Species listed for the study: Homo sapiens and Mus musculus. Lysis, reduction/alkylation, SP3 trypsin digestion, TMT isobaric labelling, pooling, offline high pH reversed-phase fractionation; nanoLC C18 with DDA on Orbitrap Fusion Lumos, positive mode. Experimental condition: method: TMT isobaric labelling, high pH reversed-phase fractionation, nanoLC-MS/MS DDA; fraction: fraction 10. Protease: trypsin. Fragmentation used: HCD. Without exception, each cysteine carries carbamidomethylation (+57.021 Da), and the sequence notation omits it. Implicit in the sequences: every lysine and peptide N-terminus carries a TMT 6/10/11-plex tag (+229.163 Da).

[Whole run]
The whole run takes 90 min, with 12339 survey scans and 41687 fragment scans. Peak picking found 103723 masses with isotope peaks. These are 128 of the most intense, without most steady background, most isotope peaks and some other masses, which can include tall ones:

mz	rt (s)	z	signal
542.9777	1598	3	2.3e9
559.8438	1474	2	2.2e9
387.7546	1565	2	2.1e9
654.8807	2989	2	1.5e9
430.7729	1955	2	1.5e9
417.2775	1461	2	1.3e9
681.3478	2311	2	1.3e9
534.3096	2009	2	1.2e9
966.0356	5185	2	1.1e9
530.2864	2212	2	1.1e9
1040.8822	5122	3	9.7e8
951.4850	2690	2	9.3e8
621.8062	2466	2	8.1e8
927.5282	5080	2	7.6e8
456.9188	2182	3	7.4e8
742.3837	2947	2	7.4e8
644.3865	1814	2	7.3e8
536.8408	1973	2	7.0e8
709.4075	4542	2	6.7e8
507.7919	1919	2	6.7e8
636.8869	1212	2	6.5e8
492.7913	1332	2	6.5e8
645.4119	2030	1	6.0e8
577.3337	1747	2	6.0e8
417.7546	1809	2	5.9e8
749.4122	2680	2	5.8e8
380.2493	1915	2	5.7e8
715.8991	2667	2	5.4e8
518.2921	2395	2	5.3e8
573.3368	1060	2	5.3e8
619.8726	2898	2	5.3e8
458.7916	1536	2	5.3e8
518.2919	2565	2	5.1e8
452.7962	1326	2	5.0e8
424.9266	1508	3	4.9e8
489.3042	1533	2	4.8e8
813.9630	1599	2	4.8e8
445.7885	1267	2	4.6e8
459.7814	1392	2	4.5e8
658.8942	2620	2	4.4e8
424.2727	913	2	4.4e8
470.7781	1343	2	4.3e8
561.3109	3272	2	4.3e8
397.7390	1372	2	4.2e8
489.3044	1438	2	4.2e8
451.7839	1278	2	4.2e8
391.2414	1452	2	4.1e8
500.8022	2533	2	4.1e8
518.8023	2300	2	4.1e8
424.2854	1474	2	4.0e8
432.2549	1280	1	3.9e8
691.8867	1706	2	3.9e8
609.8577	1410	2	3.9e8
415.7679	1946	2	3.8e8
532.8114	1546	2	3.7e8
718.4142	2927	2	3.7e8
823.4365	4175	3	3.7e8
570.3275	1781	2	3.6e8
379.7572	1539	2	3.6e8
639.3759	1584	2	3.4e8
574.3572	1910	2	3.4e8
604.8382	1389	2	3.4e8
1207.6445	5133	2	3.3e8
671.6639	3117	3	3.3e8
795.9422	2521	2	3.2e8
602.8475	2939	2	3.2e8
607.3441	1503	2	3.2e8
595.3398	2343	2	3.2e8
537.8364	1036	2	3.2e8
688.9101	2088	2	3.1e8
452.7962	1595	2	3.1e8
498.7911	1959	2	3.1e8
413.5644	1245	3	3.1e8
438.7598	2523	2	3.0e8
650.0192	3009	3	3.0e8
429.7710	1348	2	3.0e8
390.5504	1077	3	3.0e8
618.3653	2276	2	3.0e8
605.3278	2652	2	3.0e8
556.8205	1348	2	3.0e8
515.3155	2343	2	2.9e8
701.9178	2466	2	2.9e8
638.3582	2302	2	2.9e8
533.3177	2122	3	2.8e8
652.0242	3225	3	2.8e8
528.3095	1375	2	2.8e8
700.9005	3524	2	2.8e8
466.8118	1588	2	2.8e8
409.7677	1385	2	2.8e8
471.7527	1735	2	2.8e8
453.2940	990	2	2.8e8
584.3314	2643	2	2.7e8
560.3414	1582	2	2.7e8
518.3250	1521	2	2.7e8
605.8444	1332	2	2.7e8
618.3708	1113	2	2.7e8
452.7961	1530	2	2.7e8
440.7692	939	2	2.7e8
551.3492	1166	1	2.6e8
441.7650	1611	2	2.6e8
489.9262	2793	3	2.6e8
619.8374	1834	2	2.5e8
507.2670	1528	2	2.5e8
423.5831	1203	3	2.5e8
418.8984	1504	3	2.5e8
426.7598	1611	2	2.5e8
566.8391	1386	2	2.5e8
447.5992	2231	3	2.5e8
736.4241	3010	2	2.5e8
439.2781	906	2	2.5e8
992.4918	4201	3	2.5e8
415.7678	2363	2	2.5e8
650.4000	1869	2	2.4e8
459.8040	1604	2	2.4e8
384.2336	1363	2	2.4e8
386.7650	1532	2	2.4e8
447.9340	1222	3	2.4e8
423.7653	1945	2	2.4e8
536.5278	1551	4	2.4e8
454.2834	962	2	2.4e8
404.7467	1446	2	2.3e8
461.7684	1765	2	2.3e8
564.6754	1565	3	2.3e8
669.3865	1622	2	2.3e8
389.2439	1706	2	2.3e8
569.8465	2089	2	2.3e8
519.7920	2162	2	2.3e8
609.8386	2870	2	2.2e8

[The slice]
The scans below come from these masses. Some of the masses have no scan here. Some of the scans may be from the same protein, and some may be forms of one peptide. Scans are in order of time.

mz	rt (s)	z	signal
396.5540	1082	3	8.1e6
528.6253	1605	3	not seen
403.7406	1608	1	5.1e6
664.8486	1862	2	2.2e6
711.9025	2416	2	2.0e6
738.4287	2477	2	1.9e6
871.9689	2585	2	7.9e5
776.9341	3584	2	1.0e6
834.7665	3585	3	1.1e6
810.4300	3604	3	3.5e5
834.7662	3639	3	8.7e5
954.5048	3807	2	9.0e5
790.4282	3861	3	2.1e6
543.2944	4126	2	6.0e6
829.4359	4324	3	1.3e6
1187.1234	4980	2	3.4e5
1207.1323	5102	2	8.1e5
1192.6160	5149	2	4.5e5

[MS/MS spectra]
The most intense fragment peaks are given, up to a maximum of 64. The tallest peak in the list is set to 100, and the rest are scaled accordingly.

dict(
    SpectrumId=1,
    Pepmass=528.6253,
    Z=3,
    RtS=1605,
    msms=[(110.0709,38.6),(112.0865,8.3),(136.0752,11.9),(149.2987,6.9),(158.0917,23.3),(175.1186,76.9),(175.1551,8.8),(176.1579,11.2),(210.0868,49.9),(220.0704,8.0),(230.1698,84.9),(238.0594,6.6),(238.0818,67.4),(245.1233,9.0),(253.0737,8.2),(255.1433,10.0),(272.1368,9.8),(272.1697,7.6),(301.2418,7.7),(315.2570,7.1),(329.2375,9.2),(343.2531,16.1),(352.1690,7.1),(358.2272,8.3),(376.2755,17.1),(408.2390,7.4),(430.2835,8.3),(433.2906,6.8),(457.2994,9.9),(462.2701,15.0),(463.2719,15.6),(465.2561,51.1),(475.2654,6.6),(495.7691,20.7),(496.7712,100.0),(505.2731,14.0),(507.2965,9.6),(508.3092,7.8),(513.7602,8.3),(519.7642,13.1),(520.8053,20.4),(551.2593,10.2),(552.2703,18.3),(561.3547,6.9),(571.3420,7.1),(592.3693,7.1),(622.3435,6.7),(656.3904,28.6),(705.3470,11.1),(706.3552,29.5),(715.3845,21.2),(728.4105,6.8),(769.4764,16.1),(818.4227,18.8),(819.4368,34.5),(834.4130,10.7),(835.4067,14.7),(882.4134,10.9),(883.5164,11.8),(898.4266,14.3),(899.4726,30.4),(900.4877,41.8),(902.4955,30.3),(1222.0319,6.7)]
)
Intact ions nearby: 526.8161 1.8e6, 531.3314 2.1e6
Assignments: none
Likeliest peptide: no confident match

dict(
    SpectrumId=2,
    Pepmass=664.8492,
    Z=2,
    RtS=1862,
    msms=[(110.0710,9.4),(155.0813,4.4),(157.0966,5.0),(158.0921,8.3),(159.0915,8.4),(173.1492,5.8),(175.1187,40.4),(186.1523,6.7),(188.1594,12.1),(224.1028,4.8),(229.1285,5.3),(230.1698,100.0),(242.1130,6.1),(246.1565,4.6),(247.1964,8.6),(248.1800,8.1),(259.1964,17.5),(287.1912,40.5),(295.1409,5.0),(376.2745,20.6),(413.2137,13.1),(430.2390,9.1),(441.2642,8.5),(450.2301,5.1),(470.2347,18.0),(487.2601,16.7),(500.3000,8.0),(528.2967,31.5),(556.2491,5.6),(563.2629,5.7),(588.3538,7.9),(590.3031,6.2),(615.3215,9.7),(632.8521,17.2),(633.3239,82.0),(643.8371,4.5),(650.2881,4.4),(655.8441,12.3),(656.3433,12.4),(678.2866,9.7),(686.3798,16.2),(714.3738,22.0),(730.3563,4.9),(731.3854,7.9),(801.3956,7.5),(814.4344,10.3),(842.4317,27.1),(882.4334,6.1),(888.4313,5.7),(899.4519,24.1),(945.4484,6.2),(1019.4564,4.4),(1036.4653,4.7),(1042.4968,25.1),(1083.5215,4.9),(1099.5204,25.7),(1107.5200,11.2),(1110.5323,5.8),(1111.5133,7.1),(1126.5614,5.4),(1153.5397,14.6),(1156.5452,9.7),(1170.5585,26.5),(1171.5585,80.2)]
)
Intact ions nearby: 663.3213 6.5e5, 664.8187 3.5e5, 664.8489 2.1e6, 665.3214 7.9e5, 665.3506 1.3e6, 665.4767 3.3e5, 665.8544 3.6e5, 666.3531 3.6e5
Assignments:
- 158.0921: y1-NH3
- 159.0915: W immonium
- 175.1187: y1
- 224.1028: int. PGS-H2O
- 229.1285: y2-NH3
- 230.1698: intact tag
- 242.1130: int. PGS
- 246.1565: y2
- 259.1964: a1
- 287.1912: b1
- 413.2137: y4-NH3
- 430.2390: y4
- 441.2642: b3
- 470.2347: y5-NH3
- 487.2601: y5
- 500.3000: a4
- 528.2967: b4
- 556.2491: int. PGSWQ
- 615.3215: y6
- 655.8441: p-H2O^2
- 656.3433: p-H2O^2 13C
- 686.3798: a5
- 714.3738: b5
- 801.3956: y7
- 814.4344: a6
- 842.4317: b6
- 882.4334: b7-NH3
- 888.4313: y8
- 899.4519: b7
- 945.4484: y9
- 1042.4968: y10
Likeliest peptide: GPGSWQGPSAR - near certain
Source protein: E3 ubiquitin-protein ligase RNF25 (Rnf25, Q9QZR0)

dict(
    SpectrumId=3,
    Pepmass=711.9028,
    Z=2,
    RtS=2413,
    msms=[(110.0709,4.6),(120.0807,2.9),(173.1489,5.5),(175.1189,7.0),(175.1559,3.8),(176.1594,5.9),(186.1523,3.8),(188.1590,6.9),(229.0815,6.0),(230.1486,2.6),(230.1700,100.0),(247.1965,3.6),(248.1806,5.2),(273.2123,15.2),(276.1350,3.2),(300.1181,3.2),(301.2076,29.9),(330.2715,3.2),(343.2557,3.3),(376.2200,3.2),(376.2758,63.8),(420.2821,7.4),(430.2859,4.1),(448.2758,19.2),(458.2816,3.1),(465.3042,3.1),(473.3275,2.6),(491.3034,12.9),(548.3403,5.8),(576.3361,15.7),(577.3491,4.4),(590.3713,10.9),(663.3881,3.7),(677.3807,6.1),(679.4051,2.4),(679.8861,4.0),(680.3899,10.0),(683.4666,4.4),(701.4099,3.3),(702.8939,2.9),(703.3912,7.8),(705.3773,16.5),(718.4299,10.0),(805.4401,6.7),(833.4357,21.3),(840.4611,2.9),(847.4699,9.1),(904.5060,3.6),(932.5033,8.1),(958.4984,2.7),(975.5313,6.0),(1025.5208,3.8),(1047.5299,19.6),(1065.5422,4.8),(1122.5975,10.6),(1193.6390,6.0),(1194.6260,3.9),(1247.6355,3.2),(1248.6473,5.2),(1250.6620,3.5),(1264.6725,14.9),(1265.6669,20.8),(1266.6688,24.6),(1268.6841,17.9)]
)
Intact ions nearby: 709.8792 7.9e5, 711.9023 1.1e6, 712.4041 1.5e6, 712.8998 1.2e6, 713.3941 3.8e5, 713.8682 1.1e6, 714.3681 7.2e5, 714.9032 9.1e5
Assignments:
- 120.0807: F immonium
- 230.1700: intact tag
- 273.2123: a1
- 276.1350: int. FQ
- 301.2076: b1
- 376.2758: y1
- 420.2821: a2
- 448.2758: b2
- 491.3034: y2
- 548.3403: a3
- 576.3361: b3
- 590.3713: y3
- 677.3807: a4
- 701.4099: y4-NH3
- 702.8939: p-H2O^2
- 703.3912: p-NH3^2
- 705.3773: b4
- 718.4299: y4
- 805.4401: a5
- 833.4357: b5
- 847.4699: y5
- 904.5060: a6
- 932.5033: b6
- 958.4984: y6-NH3
- 975.5313: y6
- 1047.5299: b7
- 1122.5975: y7
Likeliest peptide: AFQEQVDK - near certain
Source protein: Nuclear receptor subfamily 2 group F member 6 (Nr2f6, P43136)

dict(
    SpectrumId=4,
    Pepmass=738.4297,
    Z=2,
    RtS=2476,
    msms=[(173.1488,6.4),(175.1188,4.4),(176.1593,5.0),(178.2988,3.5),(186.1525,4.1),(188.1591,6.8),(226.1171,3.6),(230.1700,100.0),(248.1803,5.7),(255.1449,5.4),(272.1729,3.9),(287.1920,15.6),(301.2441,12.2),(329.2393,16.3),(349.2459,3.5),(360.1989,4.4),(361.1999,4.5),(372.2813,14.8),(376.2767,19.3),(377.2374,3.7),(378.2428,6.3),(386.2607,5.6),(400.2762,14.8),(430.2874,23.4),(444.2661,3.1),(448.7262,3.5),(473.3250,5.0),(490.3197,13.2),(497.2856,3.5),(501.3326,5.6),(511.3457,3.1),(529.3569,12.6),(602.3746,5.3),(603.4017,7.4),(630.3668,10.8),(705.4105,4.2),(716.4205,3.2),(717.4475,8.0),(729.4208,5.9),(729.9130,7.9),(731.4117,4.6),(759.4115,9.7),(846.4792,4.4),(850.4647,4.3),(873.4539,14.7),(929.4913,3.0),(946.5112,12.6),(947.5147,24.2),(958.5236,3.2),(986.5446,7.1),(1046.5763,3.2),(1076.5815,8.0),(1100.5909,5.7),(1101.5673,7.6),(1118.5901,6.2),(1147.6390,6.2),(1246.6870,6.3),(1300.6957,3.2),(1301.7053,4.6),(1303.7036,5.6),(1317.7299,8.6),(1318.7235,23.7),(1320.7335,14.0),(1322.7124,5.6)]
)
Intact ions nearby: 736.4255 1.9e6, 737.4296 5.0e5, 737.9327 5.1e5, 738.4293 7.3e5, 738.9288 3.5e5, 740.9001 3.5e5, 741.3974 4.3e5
Assignments:
- 230.1700: intact tag
- 287.1920: b1
- 372.2813: a2
- 376.2767: y1
- 400.2762: b2
- 473.3250: a3
- 490.3197: y2
- 602.3746: a4
- 603.4017: y3
- 630.3668: b4
- 717.4475: y4
- 729.4208: p-H2O^2
- 729.9130: p-NH3^2
- 731.4117: a5
- 759.4115: b5
- 873.4539: b6
- 986.5446: b7
- 1076.5815: y7
- 1100.5909: b8
Likeliest peptide: GITEENLNK - near certain
Source protein: Syntaxin-binding protein 1 (Stxbp1, O08599)

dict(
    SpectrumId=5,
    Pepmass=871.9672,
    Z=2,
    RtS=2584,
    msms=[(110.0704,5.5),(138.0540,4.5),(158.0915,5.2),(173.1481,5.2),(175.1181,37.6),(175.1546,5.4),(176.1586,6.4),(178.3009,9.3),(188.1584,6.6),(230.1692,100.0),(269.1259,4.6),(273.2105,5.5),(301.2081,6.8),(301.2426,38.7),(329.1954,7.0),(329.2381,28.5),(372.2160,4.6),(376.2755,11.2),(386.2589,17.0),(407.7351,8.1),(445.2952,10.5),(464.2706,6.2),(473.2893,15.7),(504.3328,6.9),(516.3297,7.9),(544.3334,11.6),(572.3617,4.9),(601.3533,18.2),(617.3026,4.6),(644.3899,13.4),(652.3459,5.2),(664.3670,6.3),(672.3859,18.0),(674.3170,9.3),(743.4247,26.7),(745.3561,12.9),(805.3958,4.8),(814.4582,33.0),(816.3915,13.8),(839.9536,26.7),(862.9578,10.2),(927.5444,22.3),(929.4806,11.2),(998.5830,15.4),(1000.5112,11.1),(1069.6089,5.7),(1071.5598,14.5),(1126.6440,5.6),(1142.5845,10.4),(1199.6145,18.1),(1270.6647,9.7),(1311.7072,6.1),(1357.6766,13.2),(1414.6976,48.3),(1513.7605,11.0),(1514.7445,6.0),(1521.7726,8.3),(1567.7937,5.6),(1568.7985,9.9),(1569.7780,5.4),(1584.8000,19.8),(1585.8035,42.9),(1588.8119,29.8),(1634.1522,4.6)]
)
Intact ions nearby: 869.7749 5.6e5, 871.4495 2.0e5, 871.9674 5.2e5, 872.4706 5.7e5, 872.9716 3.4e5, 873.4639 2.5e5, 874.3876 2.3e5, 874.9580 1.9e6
Assignments:
- 158.0915: y1-NH3
- 175.1181: y1
- 230.1692: intact tag
- 301.2426: a1
- 329.2381: b1
- 386.2589: b2
- 445.2952: a3
- 473.2893: b3
- 516.3297: a4
- 544.3334: b4
- 601.3533: b5
- 617.3026: y7
- 644.3899: a6
- 672.3859: b6
- 674.3170: y8
- 743.4247: b7
- 745.3561: y9
- 814.4582: b8
- 816.3915: y10
- 862.9578: p-H2O^2
- 927.5444: b9
- 929.4806: y11
- 998.5830: b10
- 1000.5112: y12
- 1069.6089: b11
- 1071.5598: y13
- 1126.6440: b12
- 1142.5845: y14
- 1199.6145: y15
- 1270.6647: y16
- 1311.7072: b15
- 1357.6766: y17
- 1414.6976: y18
- 1568.7985: b18
Likeliest peptide: VGSAGAAALAAGGAGGAER - near certain
Source protein: Cytoplasmic dynein 2 intermediate chain 2 (Dync2i2, Q5U4F6)

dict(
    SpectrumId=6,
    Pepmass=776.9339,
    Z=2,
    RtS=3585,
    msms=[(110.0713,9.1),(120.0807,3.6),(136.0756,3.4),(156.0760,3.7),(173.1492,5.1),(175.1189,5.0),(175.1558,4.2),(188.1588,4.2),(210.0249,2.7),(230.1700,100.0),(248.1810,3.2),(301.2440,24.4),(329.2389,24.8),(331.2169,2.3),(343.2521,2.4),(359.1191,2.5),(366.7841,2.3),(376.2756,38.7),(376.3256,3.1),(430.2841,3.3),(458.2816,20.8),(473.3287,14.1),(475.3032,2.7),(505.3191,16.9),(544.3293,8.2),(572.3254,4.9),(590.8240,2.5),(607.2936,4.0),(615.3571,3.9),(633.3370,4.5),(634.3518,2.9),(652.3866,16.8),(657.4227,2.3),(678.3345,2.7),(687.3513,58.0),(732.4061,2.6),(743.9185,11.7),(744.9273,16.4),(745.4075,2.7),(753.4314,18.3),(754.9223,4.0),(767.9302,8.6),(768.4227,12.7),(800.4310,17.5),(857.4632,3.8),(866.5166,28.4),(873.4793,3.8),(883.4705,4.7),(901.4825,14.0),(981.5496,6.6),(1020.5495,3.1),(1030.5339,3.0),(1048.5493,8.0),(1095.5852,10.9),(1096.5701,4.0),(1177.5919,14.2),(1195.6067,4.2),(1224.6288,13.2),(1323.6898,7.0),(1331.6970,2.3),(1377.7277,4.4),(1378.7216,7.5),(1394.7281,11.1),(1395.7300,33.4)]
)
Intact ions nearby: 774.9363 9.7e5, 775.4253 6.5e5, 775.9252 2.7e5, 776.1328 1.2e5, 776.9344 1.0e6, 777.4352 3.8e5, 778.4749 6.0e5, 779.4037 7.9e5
Assignments:
- 120.0807: F immonium
- 230.1700: intact tag
- 301.2440: a1
- 329.2389: b1
- 359.1191: int. END
- 376.2756: y1
- 430.2841: a2
- 458.2816: b2
- 505.3191: y2
- 544.3293: a3
- 572.3254: b3
- 652.3866: y3
- 687.3513: b4
- 753.4314: y4
- 767.9302: p-H2O^2
- 768.4227: p-NH3^2
- 800.4310: b5
- 866.5166: y5
- 883.4705: b6-H2O
- 901.4825: b6
- 981.5496: y6
- 1020.5495: a7
- 1030.5339: b7-H2O
- 1048.5493: b7
- 1095.5852: y7
- 1177.5919: b8
- 1224.6288: y8
Likeliest peptide: VENDLTFEK - near certain
Source protein: R86 (Serpinb9b, Q9DAV6)

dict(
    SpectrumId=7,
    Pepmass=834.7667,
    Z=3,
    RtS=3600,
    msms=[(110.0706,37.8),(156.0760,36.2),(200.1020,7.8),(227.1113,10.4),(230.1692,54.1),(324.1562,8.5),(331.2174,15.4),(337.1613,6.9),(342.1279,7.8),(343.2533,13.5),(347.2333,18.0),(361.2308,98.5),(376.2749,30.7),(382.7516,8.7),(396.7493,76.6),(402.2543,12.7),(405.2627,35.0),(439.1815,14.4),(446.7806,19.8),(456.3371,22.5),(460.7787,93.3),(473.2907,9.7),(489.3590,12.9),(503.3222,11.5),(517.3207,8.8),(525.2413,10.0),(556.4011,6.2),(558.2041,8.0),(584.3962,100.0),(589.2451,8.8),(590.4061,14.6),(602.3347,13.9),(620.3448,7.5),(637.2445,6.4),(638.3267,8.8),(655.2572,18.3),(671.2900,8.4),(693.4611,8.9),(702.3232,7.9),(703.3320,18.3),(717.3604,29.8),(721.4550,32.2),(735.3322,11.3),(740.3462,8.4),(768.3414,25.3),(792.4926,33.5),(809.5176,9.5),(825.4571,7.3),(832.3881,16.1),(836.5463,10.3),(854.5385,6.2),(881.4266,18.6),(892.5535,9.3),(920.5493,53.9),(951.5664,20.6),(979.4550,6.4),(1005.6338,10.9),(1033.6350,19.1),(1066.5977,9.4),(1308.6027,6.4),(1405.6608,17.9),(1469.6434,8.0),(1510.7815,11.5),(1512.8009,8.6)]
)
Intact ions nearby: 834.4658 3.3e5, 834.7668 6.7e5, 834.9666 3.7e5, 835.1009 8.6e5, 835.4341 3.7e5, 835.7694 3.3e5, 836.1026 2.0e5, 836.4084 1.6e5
Assignments:
- 110.0706: H immonium
- 156.0760: y1
- 200.1020: int. AQ
- 227.1113: y2
- 230.1692: intact tag
- 324.1562: int. PPE
- 337.1613: int. QHA
- 342.1279: int. PED
- 343.2533: b1
- 361.2308: b4^2
- 396.7493: b5^2
- 439.1815: int. PPED
- 456.3371: b2
- 460.7787: b6^2
- 517.3207: b7^2
- 525.2413: y5-CH4SO
- 556.4011: a3
- 558.2041: int. PEDSE
- 584.3962: b3
- 589.2451: y5
- 638.3267: y6-CH4SO
- 655.2572: int. PPEDSE
- 671.2900: int. PEDSEI
- 693.4611: a4
- 702.3232: y6
- 703.3320: y13-CH4SO^2
- 721.4550: b4
- 735.3322: y13^2
- 792.4926: b5
- 892.5535: a6
- 920.5493: b6
- 1005.6338: a7
- 1033.6350: b7
- 1308.6027: y12-CH4SO
- 1405.6608: y13-CH4SO
- 1469.6434: y13
Likeliest peptide: LIQHAQIPPEDSEIITNM[Oxidation]AH - near certain
Source protein: Syntaxin-binding protein 1 (Stxbp1, O08599)

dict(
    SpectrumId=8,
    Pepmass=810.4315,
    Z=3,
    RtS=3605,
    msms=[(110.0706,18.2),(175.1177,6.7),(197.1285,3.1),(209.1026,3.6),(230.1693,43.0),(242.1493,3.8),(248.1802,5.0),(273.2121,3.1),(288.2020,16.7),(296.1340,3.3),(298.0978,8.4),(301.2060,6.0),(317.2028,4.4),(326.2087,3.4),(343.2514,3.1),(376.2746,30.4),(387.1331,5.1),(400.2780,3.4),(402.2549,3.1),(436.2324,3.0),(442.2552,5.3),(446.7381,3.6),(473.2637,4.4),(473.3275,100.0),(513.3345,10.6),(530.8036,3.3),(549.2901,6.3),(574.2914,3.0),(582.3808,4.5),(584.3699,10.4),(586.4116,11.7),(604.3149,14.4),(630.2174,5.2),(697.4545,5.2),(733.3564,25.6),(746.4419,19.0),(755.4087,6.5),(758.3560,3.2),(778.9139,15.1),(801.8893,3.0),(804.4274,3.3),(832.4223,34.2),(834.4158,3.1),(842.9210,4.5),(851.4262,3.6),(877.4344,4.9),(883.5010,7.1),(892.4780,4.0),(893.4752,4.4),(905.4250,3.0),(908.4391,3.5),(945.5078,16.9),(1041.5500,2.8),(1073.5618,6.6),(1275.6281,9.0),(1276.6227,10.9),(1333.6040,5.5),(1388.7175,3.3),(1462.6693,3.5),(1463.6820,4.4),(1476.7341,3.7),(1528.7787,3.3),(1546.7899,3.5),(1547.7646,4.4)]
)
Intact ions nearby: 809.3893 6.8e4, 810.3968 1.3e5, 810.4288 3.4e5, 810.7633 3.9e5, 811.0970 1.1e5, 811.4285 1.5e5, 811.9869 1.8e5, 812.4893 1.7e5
Assignments:
- 110.0706: H immonium
- 209.1026: int. AH
- 230.1693: intact tag
- 242.1493: int. LQ
- 273.2121: a1
- 296.1340: int. SAH
- 298.0978: int. HC
- 301.2060: b1
- 376.2746: y1
- 402.2549: b2
- 442.2552: y5^2
- 473.3275: y2
- 586.4116: y3
- 604.3149: b4
- 733.3564: b5
- 746.4419: y4
- 804.4274: p-H2O^3
- 832.4223: b6
- 883.5010: y5
- 945.5078: b7
- 1073.5618: b8
- 1275.6281: b10
- 1276.6227: b10 13C
- 1388.7175: b11
- 1528.7787: b13-H2O
- 1546.7899: b13
Likeliest peptide: ATSDEVLQSDLSAHCIPK - near certain
Source protein: Protein phosphatase 1E (Ppm1e, Q80TL0)

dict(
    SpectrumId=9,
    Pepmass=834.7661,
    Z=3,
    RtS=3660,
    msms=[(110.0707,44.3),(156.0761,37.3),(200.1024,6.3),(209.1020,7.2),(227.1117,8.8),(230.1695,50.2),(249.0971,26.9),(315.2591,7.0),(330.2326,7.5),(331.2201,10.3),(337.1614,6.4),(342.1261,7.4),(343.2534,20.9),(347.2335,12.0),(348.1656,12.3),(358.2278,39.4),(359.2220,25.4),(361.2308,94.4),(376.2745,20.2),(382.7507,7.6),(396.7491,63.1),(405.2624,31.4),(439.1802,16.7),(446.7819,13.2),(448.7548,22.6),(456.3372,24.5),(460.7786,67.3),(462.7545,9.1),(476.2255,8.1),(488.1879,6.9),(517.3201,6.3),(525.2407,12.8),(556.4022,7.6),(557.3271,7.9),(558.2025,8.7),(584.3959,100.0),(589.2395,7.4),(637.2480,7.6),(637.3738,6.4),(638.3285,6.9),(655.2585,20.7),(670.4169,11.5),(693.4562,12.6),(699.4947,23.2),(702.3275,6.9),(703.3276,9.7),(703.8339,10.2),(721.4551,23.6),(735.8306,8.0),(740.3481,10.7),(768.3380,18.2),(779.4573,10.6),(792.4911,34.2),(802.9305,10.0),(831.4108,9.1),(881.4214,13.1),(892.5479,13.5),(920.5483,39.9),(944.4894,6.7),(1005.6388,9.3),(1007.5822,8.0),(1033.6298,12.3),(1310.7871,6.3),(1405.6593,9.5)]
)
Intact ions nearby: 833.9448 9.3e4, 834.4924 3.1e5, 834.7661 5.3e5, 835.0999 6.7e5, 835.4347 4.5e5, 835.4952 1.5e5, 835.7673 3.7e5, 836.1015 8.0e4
The same precursor as scan 7. Recurring here: scan 7's b6, b6^2, b7, b7^2, y1, y2, y5 and y6.
Assignments:
- 110.0707: H immonium
- 156.0761: y1
- 200.1024: int. AQ
- 209.1020: y2-H2O
- 227.1117: y2
- 230.1695: intact tag
- 315.2591: a1
- 337.1614: int. QHA
- 342.1261: int. PED
- 343.2534: b1
- 361.2308: b4^2
- 396.7491: b5^2
- 439.1802: int. PPED
- 456.3372: b2
- 460.7786: b6^2
- 488.1879: y4
- 517.3201: b7^2
- 525.2407: y5-CH4SO
- 556.4022: a3
- 558.2025: int. PEDSE
- 584.3959: b3
- 589.2395: y5
- 638.3285: y6-CH4SO
- 655.2585: int. PPEDSE
- 693.4562: a4
- 702.3275: y6
- 721.4551: b4
- 792.4911: b5
- 920.5483: b6
- 1005.6388: a7
- 1033.6298: b7
- 1405.6593: y13-CH4SO
Likeliest peptide: LIQHAQIPPEDSEIITNM[Oxidation]AH - near certain
Source protein: Syntaxin-binding protein 1 (Stxbp1, O08599)

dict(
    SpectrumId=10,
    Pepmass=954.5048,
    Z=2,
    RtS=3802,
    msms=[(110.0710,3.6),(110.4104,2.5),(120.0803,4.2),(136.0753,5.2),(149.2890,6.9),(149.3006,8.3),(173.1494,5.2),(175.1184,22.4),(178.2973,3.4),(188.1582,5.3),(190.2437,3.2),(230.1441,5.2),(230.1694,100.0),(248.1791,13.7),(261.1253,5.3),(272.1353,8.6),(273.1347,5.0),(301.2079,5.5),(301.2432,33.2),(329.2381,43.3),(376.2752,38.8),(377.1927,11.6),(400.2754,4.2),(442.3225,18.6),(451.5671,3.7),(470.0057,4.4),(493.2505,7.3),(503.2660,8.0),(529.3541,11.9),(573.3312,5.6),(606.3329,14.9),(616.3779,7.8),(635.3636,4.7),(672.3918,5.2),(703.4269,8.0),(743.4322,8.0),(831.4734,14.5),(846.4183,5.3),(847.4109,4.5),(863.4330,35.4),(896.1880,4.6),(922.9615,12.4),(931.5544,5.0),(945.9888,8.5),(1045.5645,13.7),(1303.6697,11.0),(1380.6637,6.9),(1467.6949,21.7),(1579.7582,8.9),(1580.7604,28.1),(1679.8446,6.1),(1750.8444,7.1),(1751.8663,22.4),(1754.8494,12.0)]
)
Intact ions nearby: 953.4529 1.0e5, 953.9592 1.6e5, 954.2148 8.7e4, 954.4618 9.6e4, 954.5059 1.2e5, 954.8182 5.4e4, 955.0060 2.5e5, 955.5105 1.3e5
Assignments:
- 120.0803: F immonium
- 175.1184: y1
- 230.1694: intact tag
- 272.1353: y2-NH3
- 301.2432: a1
- 329.2381: b1
- 442.3225: b2
- 493.2505: y4
- 529.3541: b3
- 606.3329: y5
- 616.3779: b4
- 703.4269: b5
- 831.4734: b6
- 846.4183: y7-NH3
- 863.4330: y7
- 945.9888: p-NH3^2
- 1045.5645: b8
- 1579.7582: y14
Likeliest peptide: VISSSQVDQEIGFNR - near certain
Source protein: E3 ubiquitin-protein ligase Praja-2 (Pja2, Q80U04)

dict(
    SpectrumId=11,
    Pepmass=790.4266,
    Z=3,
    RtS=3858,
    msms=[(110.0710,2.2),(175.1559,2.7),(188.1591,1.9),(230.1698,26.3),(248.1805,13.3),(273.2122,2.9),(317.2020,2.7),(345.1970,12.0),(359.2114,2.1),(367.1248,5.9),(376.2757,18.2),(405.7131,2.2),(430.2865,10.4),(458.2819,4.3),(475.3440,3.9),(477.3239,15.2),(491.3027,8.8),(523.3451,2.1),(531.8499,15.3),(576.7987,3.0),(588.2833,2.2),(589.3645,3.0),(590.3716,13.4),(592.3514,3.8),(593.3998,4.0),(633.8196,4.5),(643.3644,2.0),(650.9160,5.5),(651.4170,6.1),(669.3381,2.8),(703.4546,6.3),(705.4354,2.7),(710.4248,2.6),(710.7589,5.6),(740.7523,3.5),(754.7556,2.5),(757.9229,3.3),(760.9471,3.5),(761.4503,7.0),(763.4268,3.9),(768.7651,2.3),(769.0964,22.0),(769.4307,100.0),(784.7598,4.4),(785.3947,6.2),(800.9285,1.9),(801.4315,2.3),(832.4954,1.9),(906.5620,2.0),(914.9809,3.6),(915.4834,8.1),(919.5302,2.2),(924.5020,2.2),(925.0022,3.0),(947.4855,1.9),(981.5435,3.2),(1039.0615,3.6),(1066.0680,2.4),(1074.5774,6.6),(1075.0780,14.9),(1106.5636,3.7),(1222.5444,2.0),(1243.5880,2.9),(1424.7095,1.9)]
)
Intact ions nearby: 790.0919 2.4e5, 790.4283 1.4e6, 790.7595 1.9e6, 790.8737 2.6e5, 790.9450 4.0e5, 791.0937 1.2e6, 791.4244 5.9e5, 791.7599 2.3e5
Assignments:
- 230.1698: intact tag
- 317.2020: a1
- 345.1970: b1
- 376.2757: y1
- 430.2865: a2
- 458.2819: b2
- 477.3239: y2
- 531.8499: y5^2
- 589.3645: y6^2
- 592.3514: y3
- 705.4354: y4
- 710.4248: y8^2
- 760.9471: y9^2
- 769.0964: p-CH4SO^3
- 784.7598: p-NH3^3
- 1243.5880: b9-CH4SO
Likeliest peptide: DIM[Oxidation]EDTIEDKLDTK - near certain
Source protein: Syntaxin-binding protein 1 (Stxbp1, O08599)

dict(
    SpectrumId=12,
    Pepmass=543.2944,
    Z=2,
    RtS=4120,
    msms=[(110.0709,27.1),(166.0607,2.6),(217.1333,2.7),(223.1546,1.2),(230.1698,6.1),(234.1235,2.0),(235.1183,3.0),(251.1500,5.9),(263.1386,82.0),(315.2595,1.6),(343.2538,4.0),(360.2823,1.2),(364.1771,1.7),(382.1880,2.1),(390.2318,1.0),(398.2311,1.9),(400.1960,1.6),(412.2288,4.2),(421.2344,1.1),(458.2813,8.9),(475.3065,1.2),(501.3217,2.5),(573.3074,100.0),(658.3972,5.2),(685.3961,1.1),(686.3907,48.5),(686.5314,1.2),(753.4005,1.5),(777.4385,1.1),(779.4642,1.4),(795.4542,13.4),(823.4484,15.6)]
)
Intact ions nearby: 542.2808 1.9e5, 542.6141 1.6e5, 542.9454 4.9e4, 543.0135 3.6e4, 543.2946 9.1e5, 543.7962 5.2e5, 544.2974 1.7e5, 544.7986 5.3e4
Assignments:
- 110.0709: H immonium
- 223.1546: int. IH-CO
- 230.1698: intact tag
- 235.1183: int. HP
- 251.1500: int. IH
- 263.1386: y2
- 315.2595: a1
- 343.2538: b1
- 382.1880: y3-H2O
- 400.1960: y3
- 412.2288: b5^2
- 458.2813: b2
- 573.3074: b3
- 658.3972: a4
- 686.3907: b4
- 795.4542: a5
- 823.4484: b5
Likeliest peptide: LDDIHPF - very likely
Source protein: GTP-binding protein 4 (Gtpbp4, Q99ME9)

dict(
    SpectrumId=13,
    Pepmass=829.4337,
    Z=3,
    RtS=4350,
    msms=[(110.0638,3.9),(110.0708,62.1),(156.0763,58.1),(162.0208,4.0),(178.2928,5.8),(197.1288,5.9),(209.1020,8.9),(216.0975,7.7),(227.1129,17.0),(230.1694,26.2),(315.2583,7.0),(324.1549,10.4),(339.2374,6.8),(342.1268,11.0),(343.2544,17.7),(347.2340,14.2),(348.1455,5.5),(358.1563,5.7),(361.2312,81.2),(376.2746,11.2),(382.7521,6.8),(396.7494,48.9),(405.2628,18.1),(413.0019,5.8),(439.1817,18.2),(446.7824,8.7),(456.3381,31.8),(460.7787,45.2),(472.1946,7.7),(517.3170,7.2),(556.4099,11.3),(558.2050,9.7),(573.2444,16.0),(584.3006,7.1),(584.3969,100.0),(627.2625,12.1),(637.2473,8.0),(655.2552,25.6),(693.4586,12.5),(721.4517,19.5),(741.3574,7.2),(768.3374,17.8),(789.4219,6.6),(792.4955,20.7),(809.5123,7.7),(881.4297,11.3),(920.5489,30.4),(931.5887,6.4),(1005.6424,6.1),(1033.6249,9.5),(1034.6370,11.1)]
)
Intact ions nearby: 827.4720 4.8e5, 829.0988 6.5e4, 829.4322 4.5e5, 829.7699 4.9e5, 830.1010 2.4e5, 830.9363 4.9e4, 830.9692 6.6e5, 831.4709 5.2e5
Relative to scan 9, this peptide measures about 16.00 Da lighter. Shared peaks include that scan's b5, b5^2, b6, b6^2, b7, b7^2, y1 and y2. Moved by the same mass: scan 9's y4 to 472.1946, y5 to 573.2444.
Assignments:
- 110.0708: H immonium
- 156.0763: y1
- 209.1020: y2-H2O
- 216.0975: int. TN
- 227.1129: y2
- 230.1694: intact tag
- 315.2583: a1
- 324.1549: int. PPE
- 342.1268: int. PED
- 343.2544: b1
- 358.1563: y3
- 361.2312: b4^2
- 396.7494: b5^2
- 439.1817: int. PPED
- 456.3381: b2
- 460.7787: b6^2
- 472.1946: y4
- 517.3170: b7^2
- 558.2050: int. PEDSE
- 573.2444: y5
- 584.3969: b3
- 655.2552: int. PPEDSE
- 693.4586: a4
- 721.4517: b4
- 792.4955: b5
- 920.5489: b6
- 1005.6424: a7
- 1033.6249: b7
- 1034.6370: b7 13C
Likeliest peptide: LIQHAQIPPEDSEIITNMAH - near certain
Source protein: Syntaxin-binding protein 1 (Stxbp1, O08599)

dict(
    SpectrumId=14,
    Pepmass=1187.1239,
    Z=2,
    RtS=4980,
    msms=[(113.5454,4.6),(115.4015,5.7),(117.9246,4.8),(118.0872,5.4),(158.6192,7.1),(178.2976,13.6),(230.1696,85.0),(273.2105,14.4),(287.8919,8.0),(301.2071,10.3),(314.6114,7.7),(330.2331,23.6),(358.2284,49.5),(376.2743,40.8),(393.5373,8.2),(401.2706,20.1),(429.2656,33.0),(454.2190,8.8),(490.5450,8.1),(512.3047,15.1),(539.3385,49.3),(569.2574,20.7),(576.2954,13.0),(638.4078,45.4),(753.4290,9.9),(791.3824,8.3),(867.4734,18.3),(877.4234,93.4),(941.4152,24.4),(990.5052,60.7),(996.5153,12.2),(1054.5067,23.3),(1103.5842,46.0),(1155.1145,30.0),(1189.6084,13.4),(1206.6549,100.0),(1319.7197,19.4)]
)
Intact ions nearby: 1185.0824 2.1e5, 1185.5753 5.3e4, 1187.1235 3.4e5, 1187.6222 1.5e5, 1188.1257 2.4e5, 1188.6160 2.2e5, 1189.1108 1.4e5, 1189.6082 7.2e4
Assignments:
- 230.1696: intact tag
- 330.2331: a1
- 358.2284: b1
- 376.2743: y1
- 401.2706: a2
- 429.2656: b2
- 512.3047: b3-CH4SO
- 539.3385: y2
- 569.2574: int. PIEND
- 576.2954: b3
- 638.4078: y3
- 753.4290: y4
- 867.4734: y5
- 877.4234: b6-CH4SO
- 941.4152: b6
- 990.5052: b7-CH4SO
- 996.5153: y6
- 1054.5067: b7
- 1103.5842: b8-CH4SO
- 1155.1145: p-CH4SO^2
- 1189.6084: y8-NH3
- 1206.6549: y8
- 1319.7197: y9
Likeliest peptide: QAM[Oxidation]SYDLLPIENDVYK - near certain
Source protein: Syntaxin-binding protein 1 (Stxbp1, O08599)

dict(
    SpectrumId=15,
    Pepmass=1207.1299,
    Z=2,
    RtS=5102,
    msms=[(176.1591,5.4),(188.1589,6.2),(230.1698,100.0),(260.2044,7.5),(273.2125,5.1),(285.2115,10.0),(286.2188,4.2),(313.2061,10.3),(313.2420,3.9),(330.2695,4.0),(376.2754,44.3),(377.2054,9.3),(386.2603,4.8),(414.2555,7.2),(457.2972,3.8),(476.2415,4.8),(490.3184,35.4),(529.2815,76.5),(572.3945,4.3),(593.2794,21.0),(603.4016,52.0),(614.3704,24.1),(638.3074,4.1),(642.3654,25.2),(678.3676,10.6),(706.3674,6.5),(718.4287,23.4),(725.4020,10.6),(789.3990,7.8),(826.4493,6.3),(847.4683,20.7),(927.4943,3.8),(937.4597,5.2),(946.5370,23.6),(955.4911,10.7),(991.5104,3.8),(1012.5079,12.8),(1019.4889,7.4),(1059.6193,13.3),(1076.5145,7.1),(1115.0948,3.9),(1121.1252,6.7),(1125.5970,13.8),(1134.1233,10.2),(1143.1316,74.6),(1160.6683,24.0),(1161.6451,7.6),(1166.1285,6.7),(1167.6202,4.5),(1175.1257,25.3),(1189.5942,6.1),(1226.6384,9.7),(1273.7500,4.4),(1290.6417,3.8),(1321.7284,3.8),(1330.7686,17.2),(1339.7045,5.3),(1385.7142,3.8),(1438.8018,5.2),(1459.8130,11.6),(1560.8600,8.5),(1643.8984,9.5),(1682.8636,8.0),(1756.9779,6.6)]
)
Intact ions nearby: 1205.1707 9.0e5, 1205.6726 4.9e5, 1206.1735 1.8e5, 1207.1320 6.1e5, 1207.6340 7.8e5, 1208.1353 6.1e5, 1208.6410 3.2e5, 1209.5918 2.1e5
Assignments:
- 230.1698: intact tag
- 376.2754: y1
- 377.2054: b1
- 414.2555: b2-CH4SO
- 490.3184: y2
- 529.2815: b3-CH4SO
- 593.2794: b3
- 603.4016: y3
- 642.3654: b4-CH4SO
- 678.3676: a4
- 706.3674: b4
- 718.4287: y4
- 789.3990: b5-CH4SO
- 847.4683: y5
- 946.5370: y6
- 1019.4889: b7-CH4SO
- 1059.6193: y7
- 1076.5145: b8-CH4SO
- 1160.6683: y8
- 1175.1257: p-CH4SO^2
- 1189.5942: b9-CH4SO
- 1273.7500: y9
- 1290.6417: b10-CH4SO
- 1330.7686: y10
- 1459.8130: y11
- 1560.8600: y12
- 1643.8984: y13-CH4SO
- 1756.9779: y14-CH4SO
Likeliest peptide: M[Oxidation]TDIM[Oxidation]TEGITIVEDINK - near certain
Source protein: Syntaxin-binding protein 1 (Stxbp1, O08599)

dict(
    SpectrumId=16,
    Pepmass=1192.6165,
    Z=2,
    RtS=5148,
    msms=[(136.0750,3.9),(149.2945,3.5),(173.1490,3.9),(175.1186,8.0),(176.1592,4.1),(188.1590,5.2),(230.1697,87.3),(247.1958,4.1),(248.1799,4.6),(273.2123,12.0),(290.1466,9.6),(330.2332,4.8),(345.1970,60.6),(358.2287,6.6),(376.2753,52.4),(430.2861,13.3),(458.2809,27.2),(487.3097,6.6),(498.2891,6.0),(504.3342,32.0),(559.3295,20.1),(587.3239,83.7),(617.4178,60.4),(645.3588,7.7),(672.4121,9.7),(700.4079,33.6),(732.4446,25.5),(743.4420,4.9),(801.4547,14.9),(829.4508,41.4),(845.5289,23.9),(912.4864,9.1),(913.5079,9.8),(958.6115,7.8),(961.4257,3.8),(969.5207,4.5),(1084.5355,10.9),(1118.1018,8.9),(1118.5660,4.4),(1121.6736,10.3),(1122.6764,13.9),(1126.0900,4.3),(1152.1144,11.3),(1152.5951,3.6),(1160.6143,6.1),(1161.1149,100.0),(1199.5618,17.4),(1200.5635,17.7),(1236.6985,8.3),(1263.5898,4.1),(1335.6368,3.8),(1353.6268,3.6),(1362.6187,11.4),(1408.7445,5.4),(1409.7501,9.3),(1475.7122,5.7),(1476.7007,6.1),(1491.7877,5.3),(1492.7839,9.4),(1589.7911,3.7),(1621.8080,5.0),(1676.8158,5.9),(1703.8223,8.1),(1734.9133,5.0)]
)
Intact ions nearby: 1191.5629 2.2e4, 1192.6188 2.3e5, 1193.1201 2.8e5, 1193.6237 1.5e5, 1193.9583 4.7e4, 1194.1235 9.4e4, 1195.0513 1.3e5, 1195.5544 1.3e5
Assignments:
- 136.0750: Y immonium
- 230.1697: intact tag
- 345.1970: b1
- 376.2753: y1
- 430.2861: a2
- 458.2809: b2
- 487.3097: y2-NH3
- 504.3342: y2
- 559.3295: a3
- 587.3239: b3
- 617.4178: y3
- 672.4121: a4
- 700.4079: b4
- 732.4446: y4
- 801.4547: a5
- 829.4508: b5
- 845.5289: y5
- 912.4864: b6-CH4SO
- 958.6115: y6
- 1084.5355: b8-CH4SO
- 1121.6736: y7
- 1122.6764: y7 13C
- 1160.6143: p-CH4SO^2
- 1199.5618: b9-CH4SO
- 1200.5635: b9-CH4SO 13C
- 1236.6985: y8
- 1362.6187: b10-CH4SO
- 1408.7445: y10
- 1475.7122: b11-CH4SO
- 1491.7877: y11-CH4SO
- 1492.7839: y11-CH4SO 13C
- 1703.8223: b13-CH4SO
Likeliest peptide: DLELEM[Oxidation]GDDYILDLQK - near certain
Source protein: GTP-binding protein 4 (Gtpbp4, Q99ME9)

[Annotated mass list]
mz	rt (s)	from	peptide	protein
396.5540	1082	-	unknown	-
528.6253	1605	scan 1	unknown	-
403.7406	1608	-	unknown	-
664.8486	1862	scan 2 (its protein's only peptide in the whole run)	GPGSWQGPSAR	Rnf25 (rests on one peptide)
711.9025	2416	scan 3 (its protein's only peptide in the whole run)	AFQEQVDK	Nr2f6 (rests on one peptide)
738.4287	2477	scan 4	GITEENLNK	Stxbp1
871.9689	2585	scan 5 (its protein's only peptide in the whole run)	VGSAGAAALAAGGAGGAER	Dync2i2 (rests on one peptide)
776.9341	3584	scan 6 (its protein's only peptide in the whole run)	VENDLTFEK	Serpinb9b (rests on one peptide)
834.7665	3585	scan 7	LIQHAQIPPEDSEIITNM[Oxidation]AH	Stxbp1
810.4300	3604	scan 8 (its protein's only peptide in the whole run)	ATSDEVLQSDLSAHCIPK	Ppm1e (rests on one peptide)
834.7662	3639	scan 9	LIQHAQIPPEDSEIITNM[Oxidation]AH	Stxbp1
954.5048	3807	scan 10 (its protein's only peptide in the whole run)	VISSSQVDQEIGFNR	Pja2 (rests on one peptide)
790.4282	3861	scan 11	DIM[Oxidation]EDTIEDKLDTK	Stxbp1
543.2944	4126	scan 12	LDDIHPF	Gtpbp4
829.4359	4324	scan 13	LIQHAQIPPEDSEIITNMAH	Stxbp1
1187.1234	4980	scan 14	QAM[Oxidation]SYDLLPIENDVYK	Stxbp1
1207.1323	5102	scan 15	M[Oxidation]TDIM[Oxidation]TEGITIVEDINK	Stxbp1
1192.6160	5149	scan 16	DLELEM[Oxidation]GDDYILDLQK	Gtpbp4

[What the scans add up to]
- Scans 4, 7, 9, 11, 13, 14 and 15: 5 peptides of Syntaxin-binding protein 1 (Stxbp1, O08599). These scans cover residues 47-63, 250-265, 417-445 and 484-497 of its 594 residues.
- Scans 12 and 16: 2 peptides of GTP-binding protein 4 (Gtpbp4, Q99ME9). These scans cover residues 72-78 and 400-415 of its 634 residues.